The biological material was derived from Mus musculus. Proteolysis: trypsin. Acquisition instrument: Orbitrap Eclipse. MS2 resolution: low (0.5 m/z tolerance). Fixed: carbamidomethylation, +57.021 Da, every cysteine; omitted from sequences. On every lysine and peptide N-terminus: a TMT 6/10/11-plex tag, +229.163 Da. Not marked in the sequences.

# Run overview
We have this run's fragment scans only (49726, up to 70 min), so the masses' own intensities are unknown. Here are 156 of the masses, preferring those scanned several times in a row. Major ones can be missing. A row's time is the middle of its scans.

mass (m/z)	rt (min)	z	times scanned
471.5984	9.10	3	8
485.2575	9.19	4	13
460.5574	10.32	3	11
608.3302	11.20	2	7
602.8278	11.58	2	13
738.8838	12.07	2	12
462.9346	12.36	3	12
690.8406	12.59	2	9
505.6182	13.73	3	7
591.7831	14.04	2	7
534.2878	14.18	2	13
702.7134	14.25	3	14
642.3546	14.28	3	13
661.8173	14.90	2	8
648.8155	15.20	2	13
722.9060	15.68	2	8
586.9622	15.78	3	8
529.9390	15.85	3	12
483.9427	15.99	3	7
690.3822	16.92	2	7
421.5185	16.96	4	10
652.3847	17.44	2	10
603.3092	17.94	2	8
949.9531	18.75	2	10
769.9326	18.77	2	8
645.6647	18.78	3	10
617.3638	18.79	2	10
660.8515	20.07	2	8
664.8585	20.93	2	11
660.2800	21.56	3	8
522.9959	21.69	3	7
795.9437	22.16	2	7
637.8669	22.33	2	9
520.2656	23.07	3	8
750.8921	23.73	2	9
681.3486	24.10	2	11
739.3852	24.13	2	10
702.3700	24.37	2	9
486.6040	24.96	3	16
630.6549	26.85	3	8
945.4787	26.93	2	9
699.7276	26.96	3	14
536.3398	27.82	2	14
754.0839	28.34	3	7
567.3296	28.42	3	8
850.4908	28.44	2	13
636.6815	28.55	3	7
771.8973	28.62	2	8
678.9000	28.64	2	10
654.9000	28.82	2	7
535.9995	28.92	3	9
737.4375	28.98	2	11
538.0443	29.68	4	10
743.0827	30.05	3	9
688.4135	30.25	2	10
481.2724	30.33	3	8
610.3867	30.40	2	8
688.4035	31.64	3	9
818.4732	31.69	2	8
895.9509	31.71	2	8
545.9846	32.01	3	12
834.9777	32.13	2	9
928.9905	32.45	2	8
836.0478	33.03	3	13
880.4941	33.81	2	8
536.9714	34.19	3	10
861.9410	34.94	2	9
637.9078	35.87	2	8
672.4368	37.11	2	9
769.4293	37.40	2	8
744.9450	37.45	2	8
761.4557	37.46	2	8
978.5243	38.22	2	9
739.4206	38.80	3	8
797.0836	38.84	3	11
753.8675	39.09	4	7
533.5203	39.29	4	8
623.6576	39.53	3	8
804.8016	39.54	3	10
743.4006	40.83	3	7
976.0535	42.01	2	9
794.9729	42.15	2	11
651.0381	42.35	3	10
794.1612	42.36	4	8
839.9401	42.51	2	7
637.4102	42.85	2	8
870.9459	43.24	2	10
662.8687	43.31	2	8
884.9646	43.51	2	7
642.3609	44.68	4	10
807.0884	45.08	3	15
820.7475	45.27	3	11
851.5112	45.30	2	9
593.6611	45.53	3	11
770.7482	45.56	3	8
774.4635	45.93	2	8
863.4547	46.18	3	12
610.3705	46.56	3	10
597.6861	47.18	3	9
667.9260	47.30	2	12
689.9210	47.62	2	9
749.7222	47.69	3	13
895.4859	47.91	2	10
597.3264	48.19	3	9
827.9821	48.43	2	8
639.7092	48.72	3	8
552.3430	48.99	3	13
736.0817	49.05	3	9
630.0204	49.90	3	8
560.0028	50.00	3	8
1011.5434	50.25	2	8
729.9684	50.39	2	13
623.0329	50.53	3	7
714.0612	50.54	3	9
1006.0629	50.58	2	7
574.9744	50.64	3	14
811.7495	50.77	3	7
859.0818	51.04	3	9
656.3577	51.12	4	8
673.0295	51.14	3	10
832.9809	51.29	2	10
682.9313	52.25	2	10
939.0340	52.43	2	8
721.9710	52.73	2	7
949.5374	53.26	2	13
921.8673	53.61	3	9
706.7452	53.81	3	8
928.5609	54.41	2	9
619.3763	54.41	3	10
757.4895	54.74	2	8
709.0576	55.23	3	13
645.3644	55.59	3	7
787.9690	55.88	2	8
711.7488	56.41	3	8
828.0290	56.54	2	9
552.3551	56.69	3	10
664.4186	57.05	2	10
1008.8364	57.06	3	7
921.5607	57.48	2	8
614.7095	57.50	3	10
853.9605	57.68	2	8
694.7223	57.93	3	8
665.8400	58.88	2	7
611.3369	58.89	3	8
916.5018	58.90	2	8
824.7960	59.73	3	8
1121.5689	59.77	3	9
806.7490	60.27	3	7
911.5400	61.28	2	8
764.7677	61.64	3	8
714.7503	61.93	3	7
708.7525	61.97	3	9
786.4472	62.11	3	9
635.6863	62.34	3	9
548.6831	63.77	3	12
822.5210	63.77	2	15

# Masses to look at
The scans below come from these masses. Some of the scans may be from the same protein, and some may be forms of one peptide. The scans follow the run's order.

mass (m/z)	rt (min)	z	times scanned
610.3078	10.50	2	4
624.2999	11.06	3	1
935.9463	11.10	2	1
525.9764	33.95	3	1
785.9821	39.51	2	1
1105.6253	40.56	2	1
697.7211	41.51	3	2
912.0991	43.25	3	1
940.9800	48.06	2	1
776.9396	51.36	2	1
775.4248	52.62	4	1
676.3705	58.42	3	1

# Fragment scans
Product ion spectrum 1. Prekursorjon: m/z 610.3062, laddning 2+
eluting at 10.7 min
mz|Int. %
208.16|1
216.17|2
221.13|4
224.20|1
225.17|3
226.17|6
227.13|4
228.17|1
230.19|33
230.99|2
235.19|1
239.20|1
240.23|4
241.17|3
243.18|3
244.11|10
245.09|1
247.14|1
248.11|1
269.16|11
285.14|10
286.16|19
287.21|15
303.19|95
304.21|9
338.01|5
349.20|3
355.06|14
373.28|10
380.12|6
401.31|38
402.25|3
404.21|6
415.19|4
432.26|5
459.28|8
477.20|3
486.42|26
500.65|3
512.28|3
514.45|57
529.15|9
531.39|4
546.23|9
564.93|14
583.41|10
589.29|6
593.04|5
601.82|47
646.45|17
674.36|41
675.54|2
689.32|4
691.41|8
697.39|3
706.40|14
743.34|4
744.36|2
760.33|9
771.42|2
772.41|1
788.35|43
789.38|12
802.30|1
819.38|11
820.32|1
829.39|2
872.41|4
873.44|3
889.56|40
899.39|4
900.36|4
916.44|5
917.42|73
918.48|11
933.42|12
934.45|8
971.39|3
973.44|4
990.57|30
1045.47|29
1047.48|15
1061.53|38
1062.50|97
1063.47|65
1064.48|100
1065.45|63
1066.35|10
Likeliest peptide: GNLCNEQR (secure)
Annotation: y2-H2O at 285.14; y2-NH3 at 286.16; b1 at 287.21; y2 at 303.19; a2 at 373.28; b2 at 401.31; b2 isotope at 402.25; y3-NH3 at 415.19; y3 at 432.26; a3 at 486.42; b3 at 514.45; y4-NH3 at 529.15; y4 at 546.23; b4 at 674.36; b4 isotope at 675.54; y5-NH3 at 689.32; y5 at 706.40; b5-NH3 at 771.42; b5 at 788.35; b5 isotope at 789.38; y6 at 819.38; y6 isotope at 820.32; b6-H2O at 899.39; b6-NH3 at 900.36; y7-NH3 at 916.44; b6 at 917.42; b6 isotope at 918.48; y7 at 933.42; y7 isotope at 934.45; b7 at 1045.47

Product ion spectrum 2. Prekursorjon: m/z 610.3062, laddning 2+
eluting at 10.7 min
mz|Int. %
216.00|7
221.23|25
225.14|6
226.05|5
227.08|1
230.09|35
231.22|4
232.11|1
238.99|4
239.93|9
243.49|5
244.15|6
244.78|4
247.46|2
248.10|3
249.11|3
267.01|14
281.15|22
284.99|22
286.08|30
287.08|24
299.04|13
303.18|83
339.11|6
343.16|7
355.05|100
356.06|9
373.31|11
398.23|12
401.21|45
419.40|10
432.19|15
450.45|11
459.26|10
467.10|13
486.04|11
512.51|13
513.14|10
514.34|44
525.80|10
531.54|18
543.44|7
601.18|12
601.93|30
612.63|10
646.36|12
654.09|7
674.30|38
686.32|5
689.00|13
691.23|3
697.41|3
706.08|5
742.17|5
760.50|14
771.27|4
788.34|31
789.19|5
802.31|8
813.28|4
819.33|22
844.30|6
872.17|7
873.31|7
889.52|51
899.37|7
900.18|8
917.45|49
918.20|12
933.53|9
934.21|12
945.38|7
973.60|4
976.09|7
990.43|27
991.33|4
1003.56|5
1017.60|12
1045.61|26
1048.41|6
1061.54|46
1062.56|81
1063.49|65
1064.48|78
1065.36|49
The same precursor as scan 1 and at about the same time. Shared peaks include that scan's b4, b5, b6, b7, y2, y3, y6 and y7.
Likeliest peptide: GNLCNEQR (secure)
Annotation: y2-NH3 at 286.08; y2 at 303.18; a2 at 373.31; b2 at 401.21; y3 at 432.19; y7++ at 467.10; b3 at 514.34; prec-H2O++ at 601.18; a4 at 646.36; b4 at 674.30; b5-NH3 at 771.27; b5 at 788.34; b5 isotope at 789.19; y6-NH3 at 802.31; y6 at 819.33; b6-H2O at 899.37; b6 at 917.45; y7 at 933.53; b7 at 1045.61

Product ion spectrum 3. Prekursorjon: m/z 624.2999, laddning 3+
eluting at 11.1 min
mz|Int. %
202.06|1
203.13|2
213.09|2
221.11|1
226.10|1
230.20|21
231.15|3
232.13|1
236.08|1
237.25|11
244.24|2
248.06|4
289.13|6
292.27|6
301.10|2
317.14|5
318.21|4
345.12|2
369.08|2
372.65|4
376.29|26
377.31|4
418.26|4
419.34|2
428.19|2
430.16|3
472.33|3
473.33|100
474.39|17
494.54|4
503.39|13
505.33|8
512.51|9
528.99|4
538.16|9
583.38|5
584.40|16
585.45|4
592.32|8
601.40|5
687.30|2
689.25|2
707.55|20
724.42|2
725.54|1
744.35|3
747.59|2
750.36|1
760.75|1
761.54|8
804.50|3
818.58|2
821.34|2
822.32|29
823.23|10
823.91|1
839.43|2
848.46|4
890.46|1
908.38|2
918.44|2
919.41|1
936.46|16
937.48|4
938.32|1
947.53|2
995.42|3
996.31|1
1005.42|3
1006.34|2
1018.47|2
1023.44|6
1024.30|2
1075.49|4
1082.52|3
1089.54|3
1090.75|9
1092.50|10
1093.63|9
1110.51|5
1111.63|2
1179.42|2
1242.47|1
Likeliest peptide: STSSDDNSSCQPK (secure)
Annotation: y2++ at 237.25; a1 at 289.13; b1 at 317.14; y1 at 376.29; y1 isotope at 377.31; b2 at 418.26; y2 at 473.33; y2 isotope at 474.39; b8-H2O++ at 503.39; b3 at 505.33; b8++ at 512.51; y3-NH3 at 584.40; y3-NH3 isotope at 585.45; b4 at 592.32; y3 at 601.40; b5 at 707.55; y4-NH3 at 744.35; y4 at 761.54; b6 at 822.32; b6 isotope at 823.23; y5 at 848.46; b7 at 936.46; b7 isotope at 937.48; b8-H2O at 1005.42; b8-H2O isotope at 1006.34; b8 at 1023.44; b8 isotope at 1024.30; b9-H2O at 1092.50; b9 at 1110.51; b9 isotope at 1111.63

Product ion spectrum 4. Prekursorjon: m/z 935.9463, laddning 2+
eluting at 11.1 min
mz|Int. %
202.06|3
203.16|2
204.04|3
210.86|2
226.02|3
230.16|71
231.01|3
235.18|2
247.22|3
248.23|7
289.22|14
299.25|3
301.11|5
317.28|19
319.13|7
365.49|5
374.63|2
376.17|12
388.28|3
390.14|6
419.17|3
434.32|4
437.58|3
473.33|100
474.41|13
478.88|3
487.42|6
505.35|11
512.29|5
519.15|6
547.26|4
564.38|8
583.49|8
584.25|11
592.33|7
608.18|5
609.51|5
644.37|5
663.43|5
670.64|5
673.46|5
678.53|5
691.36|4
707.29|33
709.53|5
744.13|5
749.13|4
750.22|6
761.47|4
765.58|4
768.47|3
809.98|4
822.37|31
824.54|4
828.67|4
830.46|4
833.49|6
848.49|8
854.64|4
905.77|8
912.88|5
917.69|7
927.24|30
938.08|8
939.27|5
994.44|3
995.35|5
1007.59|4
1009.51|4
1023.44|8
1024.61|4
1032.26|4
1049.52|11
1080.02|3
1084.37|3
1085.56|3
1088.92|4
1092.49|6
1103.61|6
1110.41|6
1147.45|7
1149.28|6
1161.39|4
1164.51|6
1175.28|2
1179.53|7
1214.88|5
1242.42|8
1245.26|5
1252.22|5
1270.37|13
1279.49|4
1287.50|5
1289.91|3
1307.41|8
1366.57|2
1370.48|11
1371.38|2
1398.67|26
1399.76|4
The same neutral mass as scan 3, at another charge and at about the same time. Recurring here: scan 3's b5, b6, b8, b9, y1, y2, y4 and y5.
Likeliest peptide: STSSDDNSSCQPK (secure)
Annotation: a1 at 289.22; b1 at 317.28; y1 at 376.17; y2 at 473.33; y2 isotope at 474.41; b3 at 505.35; a4 at 564.38; b4 at 592.33; b5 at 707.29; y4 at 761.47; b6 at 822.37; y5-H2O at 830.46; y5 at 848.49; prec-H2O++ at 927.24; b8 at 1023.44; b8 isotope at 1024.61; y7 at 1049.52; b9-H2O at 1092.49; b9 at 1110.41; y8 at 1164.51; b10 at 1270.37; y9 at 1279.49; y10 at 1366.57; a11 at 1370.48; b11 at 1398.67; b11 isotope at 1399.76

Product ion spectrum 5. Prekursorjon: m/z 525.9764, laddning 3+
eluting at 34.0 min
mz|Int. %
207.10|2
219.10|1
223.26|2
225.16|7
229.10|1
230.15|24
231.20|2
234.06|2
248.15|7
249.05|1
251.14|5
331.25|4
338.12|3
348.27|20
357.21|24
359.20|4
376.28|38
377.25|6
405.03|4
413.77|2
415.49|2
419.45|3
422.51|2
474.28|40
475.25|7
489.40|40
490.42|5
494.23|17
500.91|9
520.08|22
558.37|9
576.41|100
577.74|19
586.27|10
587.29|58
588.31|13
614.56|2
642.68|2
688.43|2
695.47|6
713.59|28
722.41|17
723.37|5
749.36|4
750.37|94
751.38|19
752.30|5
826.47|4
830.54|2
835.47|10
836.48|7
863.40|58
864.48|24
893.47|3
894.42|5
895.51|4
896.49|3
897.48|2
Likeliest peptide: EDLYLHSLK (secure)
Annotation: a1 at 331.25; y4-H2O++ at 348.27; y4++ at 357.21; b1 at 359.20; y1 at 376.28; y1 isotope at 377.25; y5++ at 413.77; b2 at 474.28; b2 isotope at 475.25; y2 at 489.40; y2 isotope at 490.42; b6++ at 500.91; prec-H2O+++ at 520.08; y3-H2O at 558.37; y3 at 576.41; b3 at 587.29; b3 isotope at 588.31; y4-H2O at 695.47; y4 at 713.59; a4 at 722.41; b4 at 750.37; b4 isotope at 751.38; y5 at 826.47; b5 at 863.40; b5 isotope at 864.48

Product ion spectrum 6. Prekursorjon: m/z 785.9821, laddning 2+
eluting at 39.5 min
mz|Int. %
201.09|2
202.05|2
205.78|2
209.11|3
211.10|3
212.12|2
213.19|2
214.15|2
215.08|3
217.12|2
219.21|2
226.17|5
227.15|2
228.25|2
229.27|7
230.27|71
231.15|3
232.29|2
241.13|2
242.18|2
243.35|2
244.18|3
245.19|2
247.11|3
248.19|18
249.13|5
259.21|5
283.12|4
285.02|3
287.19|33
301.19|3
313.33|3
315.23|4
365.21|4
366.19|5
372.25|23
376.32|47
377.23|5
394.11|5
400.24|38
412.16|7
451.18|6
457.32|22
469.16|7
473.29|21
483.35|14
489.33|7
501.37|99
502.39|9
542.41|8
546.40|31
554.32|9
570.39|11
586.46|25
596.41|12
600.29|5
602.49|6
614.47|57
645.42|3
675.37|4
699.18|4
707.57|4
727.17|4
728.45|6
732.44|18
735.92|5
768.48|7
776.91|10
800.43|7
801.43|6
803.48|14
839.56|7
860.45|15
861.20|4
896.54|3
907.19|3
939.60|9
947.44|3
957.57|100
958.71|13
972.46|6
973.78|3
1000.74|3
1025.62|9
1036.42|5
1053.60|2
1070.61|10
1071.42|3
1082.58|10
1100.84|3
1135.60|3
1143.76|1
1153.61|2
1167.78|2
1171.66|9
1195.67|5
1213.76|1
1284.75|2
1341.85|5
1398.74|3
Likeliest peptide: GLTLPGAGEGIK (secure)
Annotation: a1 at 259.21; b1 at 287.19; a2 at 372.25; y1 at 376.32; y1 isotope at 377.23; b2 at 400.24; a3 at 473.29; b3-H2O at 483.35; y2 at 489.33; b3 at 501.37; b3 isotope at 502.39; y3 at 546.40; y10++ or a4 at 586.46; b4-H2O at 596.41; b4 at 614.47; y4 at 675.37; y5 at 732.44; b6 at 768.48; prec-H2O++ at 776.91; y6 at 803.48; b7 at 839.56; y7 at 860.45; b8 at 896.54; y8-H2O at 939.60; y8 at 957.57; y8 isotope at 958.71; b9 at 1025.62; y9-NH3 at 1053.60; y9 at 1070.61; y9 isotope at 1071.42; b10 at 1082.58; y10-H2O at 1153.61; y10 at 1171.66; b11 at 1195.67; y11 at 1284.75

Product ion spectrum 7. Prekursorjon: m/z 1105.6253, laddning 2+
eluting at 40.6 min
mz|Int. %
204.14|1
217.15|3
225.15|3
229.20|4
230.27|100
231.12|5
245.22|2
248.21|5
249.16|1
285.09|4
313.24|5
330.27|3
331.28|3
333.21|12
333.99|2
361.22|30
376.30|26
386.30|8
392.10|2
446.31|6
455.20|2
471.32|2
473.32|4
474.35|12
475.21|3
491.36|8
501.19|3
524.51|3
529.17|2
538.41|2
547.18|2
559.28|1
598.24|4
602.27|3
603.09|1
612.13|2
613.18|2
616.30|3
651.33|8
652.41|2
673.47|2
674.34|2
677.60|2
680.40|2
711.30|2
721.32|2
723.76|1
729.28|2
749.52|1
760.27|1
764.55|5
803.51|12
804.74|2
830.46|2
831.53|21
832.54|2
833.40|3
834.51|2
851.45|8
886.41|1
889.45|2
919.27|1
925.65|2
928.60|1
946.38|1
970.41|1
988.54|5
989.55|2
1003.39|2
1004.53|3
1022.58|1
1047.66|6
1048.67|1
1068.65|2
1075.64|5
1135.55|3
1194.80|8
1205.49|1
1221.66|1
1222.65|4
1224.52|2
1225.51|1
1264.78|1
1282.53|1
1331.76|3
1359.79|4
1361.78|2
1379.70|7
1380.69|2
Likeliest peptide: MIKPFFHSLCDK (secure)
Annotation: a1 at 333.21; b1 at 361.22; y1 at 376.30; a2 at 446.31; y2-H2O at 473.32; b2 at 474.35; b2 isotope at 475.21; y2 at 491.36; y3 at 651.33; y3 isotope at 652.41; y4 at 764.55; a3 at 803.51; b3 at 831.53; b3 isotope at 832.54; y5-H2O at 833.40; y5 at 851.45; y6 at 988.54; y6 isotope at 989.55; a5 at 1047.66; b5 at 1075.64; y7 at 1135.55; a6 at 1194.80; b6 at 1222.65; b7 at 1359.79; y9 at 1379.70; y9 isotope at 1380.69

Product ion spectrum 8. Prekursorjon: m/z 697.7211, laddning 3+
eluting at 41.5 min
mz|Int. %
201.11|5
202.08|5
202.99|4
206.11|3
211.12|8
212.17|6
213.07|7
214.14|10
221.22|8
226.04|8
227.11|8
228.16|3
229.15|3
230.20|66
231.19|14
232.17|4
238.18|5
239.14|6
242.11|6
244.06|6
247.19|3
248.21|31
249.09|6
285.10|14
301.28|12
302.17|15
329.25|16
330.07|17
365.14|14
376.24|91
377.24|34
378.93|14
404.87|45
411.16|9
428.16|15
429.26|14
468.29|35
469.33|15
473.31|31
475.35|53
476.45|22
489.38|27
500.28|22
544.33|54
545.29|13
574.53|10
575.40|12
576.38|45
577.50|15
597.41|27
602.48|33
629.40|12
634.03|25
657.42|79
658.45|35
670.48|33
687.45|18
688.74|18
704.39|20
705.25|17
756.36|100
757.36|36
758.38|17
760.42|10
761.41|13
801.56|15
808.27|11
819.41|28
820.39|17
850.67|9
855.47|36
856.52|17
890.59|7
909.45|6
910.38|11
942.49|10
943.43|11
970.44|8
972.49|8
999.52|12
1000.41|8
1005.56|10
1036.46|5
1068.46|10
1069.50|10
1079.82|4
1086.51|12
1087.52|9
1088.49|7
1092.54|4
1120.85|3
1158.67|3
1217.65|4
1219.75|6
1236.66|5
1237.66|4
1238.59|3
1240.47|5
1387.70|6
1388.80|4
Likeliest peptide: GEQLVVSGSWDQTVK (secure)
Annotation: y2++ at 238.18; y1 at 376.24; y2 at 475.35; y2 isotope at 476.45; b8++ at 500.28; y8++ at 575.40; y3 at 576.38; y3 isotope at 577.50; b4 at 657.42; b4 isotope at 658.45; y4-NH3 at 687.45; y4 at 704.39; b5 at 756.36; b5 isotope at 757.36; y5 at 819.41; y5 isotope at 820.39; b6 at 855.47; b6 isotope at 856.52; b7 at 942.49; b8 at 999.52; b8 isotope at 1000.41; y6 at 1005.56; b9 at 1086.51; b9 isotope at 1087.52; y7 at 1092.54; y9 at 1236.66; y9 isotope at 1237.66; b11 at 1387.70; b11 isotope at 1388.80

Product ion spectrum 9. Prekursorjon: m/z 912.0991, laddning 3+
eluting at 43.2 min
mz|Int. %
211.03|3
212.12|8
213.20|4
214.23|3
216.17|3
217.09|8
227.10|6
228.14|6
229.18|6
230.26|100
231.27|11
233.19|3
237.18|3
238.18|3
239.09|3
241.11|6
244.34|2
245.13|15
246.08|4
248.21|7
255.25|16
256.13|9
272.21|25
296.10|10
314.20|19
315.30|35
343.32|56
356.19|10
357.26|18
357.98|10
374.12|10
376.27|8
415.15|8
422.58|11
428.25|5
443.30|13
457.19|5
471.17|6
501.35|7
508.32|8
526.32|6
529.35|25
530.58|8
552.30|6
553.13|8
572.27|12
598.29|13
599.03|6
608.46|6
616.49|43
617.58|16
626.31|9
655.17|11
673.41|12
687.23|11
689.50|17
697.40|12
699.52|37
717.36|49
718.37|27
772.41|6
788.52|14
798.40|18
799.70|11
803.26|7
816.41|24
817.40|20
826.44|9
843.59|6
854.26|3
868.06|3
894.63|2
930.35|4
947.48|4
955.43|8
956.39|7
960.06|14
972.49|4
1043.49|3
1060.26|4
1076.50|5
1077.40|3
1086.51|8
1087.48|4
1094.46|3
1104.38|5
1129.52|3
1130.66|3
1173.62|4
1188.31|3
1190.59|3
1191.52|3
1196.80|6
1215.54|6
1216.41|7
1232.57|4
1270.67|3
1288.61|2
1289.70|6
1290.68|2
Likeliest peptide: IWSTVPTDEEDEMEEATNRPR (secure)
Annotation: y2-NH3 at 255.25; y2 at 272.21; a1 at 315.30; b1 at 343.32; y6++ at 357.98; y7++ at 422.58; y3 at 428.25; a2 at 501.35; b2 at 529.35; b3-H2O at 598.29; b3 at 616.49; b3 isotope at 617.58; y5-NH3 at 626.31; y17+++ at 673.41; a4 at 689.50; y6-NH3 at 697.40; b4-H2O at 699.52; b4 at 717.36; b4 isotope at 718.37; a5 at 788.52; b5-H2O or y20+++ at 798.40; b5 or b12++ at 816.41; y7-NH3 at 826.44; y7 at 843.59; y8-NH3 at 955.43; y16++ at 960.06; y8 at 972.49; y9-NH3 at 1086.51; y9-NH3 isotope at 1087.48; b8 at 1129.52; b8 isotope at 1130.66; y10 at 1232.57

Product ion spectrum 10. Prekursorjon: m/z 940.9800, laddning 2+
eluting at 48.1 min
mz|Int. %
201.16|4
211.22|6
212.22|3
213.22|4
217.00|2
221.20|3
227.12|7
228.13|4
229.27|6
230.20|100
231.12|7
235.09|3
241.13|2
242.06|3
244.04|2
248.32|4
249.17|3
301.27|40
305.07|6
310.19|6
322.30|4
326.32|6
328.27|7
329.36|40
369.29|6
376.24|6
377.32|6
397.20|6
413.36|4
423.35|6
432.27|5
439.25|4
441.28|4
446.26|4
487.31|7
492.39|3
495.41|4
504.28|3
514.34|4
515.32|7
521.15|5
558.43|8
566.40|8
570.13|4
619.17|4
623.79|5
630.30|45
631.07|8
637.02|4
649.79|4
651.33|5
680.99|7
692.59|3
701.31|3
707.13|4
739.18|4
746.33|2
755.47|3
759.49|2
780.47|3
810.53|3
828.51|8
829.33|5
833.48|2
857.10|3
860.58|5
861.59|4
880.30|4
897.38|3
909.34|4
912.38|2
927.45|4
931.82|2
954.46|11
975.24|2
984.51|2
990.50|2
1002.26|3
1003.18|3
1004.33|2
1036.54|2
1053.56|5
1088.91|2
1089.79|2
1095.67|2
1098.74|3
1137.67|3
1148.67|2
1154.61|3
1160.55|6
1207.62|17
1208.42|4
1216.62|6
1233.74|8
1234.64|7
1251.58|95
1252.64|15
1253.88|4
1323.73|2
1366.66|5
Likeliest peptide: VWDPTVGNSLCTFR (secure)
Annotation: a1 at 301.27; y2 at 322.30; b1 at 329.36; y3 at 423.35; a2 at 487.31; b2 at 515.32; y4-NH3 at 566.40; b3 at 630.30; b5-H2O at 810.53; b5 at 828.51; b5 isotope at 829.33; y7 at 897.38; b6 at 927.45; y8 at 954.46; b7 at 984.51; y9-NH3 at 1036.54; y9 at 1053.56; b8 at 1098.74; y10 at 1154.61; y11-H2O at 1233.74; y11 at 1251.58; y11 isotope at 1252.64; y12 at 1366.66

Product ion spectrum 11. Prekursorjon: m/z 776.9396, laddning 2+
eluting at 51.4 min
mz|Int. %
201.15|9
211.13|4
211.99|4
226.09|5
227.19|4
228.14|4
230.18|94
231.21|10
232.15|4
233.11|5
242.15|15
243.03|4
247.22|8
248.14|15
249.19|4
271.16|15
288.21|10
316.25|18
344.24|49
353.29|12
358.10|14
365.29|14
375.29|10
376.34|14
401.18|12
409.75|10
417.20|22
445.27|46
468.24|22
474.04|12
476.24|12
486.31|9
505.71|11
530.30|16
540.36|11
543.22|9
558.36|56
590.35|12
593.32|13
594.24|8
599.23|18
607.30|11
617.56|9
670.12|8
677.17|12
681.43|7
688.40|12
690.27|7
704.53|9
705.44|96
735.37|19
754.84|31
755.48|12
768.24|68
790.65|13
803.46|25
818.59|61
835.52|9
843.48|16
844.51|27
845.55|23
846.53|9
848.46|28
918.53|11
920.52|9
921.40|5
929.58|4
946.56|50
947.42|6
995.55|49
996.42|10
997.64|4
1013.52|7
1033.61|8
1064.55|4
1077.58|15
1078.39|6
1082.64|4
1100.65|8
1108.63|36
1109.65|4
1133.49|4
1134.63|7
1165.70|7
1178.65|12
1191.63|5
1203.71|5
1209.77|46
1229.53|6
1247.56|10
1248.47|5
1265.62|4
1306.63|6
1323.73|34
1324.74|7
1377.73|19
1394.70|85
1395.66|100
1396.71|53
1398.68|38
Likeliest peptide: NTLFLQMTSLR (secure)
Annotation: y2-NH3 at 271.16; y2 at 288.21; a1 at 316.25; b1 at 344.24; y3 at 375.29; a2 at 417.20; b2 at 445.27; y4 at 476.24; a3 at 530.30; b3-H2O at 540.36; b3 at 558.36; y5-NH3 at 590.35; y5 at 607.30; b4-NH3 at 688.40; b4 at 705.44; y6 at 735.37; prec-H2O++ at 768.24; b5 at 818.59; y7 at 848.46; a6 at 918.53; b6-NH3 at 929.58; b6 at 946.56; b6 isotope at 947.42; y8 at 995.55; y8 isotope at 996.42; b7 at 1077.58; b7 isotope at 1078.39; y9 at 1108.63; y9 isotope at 1109.65; b8 at 1178.65; y10-H2O at 1191.63; y10 at 1209.77; b9 at 1265.62

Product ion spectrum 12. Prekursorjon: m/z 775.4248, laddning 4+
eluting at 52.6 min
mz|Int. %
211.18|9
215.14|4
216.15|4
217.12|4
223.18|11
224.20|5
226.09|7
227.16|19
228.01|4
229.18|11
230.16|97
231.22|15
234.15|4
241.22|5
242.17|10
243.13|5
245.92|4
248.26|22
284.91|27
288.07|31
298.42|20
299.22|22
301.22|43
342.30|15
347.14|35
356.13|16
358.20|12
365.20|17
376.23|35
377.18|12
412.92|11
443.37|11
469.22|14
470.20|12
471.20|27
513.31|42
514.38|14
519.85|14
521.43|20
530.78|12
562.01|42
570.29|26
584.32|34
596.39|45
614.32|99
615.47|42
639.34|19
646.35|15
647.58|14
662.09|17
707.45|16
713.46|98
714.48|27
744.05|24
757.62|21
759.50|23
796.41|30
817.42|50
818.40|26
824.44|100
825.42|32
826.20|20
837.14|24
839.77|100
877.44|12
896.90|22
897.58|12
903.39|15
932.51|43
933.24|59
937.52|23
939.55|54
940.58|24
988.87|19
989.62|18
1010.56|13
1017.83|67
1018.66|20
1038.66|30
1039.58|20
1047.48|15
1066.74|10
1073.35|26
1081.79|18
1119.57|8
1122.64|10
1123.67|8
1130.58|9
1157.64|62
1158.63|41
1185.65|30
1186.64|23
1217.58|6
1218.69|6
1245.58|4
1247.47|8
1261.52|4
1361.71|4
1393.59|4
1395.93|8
Likeliest peptide: APDTPLLQGIADYKPQDGETIELR (secure)
Annotation: y2 at 288.07; b1 at 301.22; b3 at 513.31; b3 isotope at 514.38; y9++ at 530.78; b9++ at 562.01; b4 at 614.32; b4 isotope at 615.47; y7 at 817.42; y7 isotope at 818.40; b6 at 824.44; b6 isotope at 825.42; y12++ at 839.77; y13++ at 896.90; y8 at 932.51; b7 at 937.52; y16++ at 1017.83; y17++ at 1081.79; b9 at 1122.64; b9 isotope at 1123.67; y10 at 1157.64; y10 isotope at 1158.63

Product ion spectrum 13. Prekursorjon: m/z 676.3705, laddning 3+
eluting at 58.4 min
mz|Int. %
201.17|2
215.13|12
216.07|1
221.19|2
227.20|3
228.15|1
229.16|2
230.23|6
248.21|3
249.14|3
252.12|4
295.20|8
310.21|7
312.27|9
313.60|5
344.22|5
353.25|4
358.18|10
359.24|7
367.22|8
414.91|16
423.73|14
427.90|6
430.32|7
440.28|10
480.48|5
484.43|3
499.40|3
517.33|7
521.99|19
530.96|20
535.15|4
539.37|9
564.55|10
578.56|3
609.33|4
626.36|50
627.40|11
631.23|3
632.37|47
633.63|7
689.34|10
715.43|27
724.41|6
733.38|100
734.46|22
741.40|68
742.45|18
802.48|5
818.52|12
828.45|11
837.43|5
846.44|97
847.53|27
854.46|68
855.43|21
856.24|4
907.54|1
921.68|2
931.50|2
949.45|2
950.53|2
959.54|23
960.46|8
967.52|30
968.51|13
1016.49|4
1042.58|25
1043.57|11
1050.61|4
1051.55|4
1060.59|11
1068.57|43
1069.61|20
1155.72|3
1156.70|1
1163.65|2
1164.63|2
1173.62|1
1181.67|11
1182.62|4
Likeliest peptide: EASDTLLTLLDSVQHR (secure)
Annotation: y2-NH3 at 295.20; y2 at 312.27; b1 at 359.24; b6++ at 423.73; y7++ at 427.90; b2 at 430.32; y3 at 440.28; y8++ at 484.43; b3 at 517.33; b8-H2O++ at 521.99; b8++ at 530.96; y4 at 539.37; y5-NH3 at 609.33; y5 at 626.36; y5 isotope at 627.40; b4 at 632.37; b5-H2O at 715.43; y6-NH3 at 724.41; b5 at 733.38; b5 isotope at 734.46; y6 at 741.40; y6 isotope at 742.45; b6-H2O at 828.45; y7-NH3 at 837.43; b6 at 846.44; b6 isotope at 847.53; y7 at 854.46; y7 isotope at 855.43; b7 at 959.54; b7 isotope at 960.46; y8 at 967.52; y8 isotope at 968.51; b8-H2O at 1042.58; b8-H2O isotope at 1043.57; y9-H2O at 1050.61; y9-NH3 at 1051.55; b8 at 1060.59; y9 at 1068.57; y9 isotope at 1069.61; b9-H2O at 1155.72; b9-H2O isotope at 1156.70; y10-H2O at 1163.65; y10-H2O isotope at 1164.63; b9 at 1173.62; y10 at 1181.67; y10 isotope at 1182.62

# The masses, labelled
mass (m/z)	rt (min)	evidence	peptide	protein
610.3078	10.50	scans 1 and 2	GNLCNEQR	Gimd1
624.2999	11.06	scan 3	STSSDDNSSCQPK	Tcn2
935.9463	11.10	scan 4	STSSDDNSSCQPK	Tcn2
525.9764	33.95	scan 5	EDLYLHSLK	Tcn2
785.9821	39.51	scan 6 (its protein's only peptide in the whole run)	GLTLPGAGEGIK	Slc6a6 (rests on one peptide)
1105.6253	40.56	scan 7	MIKPFFHSLCDK	Txn
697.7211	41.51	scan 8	GEQLVVSGSWDQTVK	Pex7
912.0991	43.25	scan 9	IWSTVPTDEEDEMEEATNRPR	Wdr12
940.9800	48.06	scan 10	VWDPTVGNSLCTFR	Pex7
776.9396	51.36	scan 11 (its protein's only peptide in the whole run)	NTLFLQMTSLR	Ighg (rests on one peptide)
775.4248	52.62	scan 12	APDTPLLQGIADYKPQDGETIELR	Tcn2
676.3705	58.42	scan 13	EASDTLLTLLDSVQHR	Gimd1

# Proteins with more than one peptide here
- Scans 1, 2 and 13: 2 peptides of GTPase IMAP family member GIMD1 (Gimd1, E9PW74). These scans cover residues 165-180 and 188-195 of its 217 residues.
- Scans 3, 4, 5 and 12: 3 peptides of Transcobalamin-2 (Tcn2, O88968). These scans cover residues 69-77, 87-99 and 403-426 of its 430 residues.
- Scans 8 and 10: 2 peptides of Peroxisomal targeting signal 2 receptor (Pex7, P97865). These scans cover residues 119-147 of its 318 residues.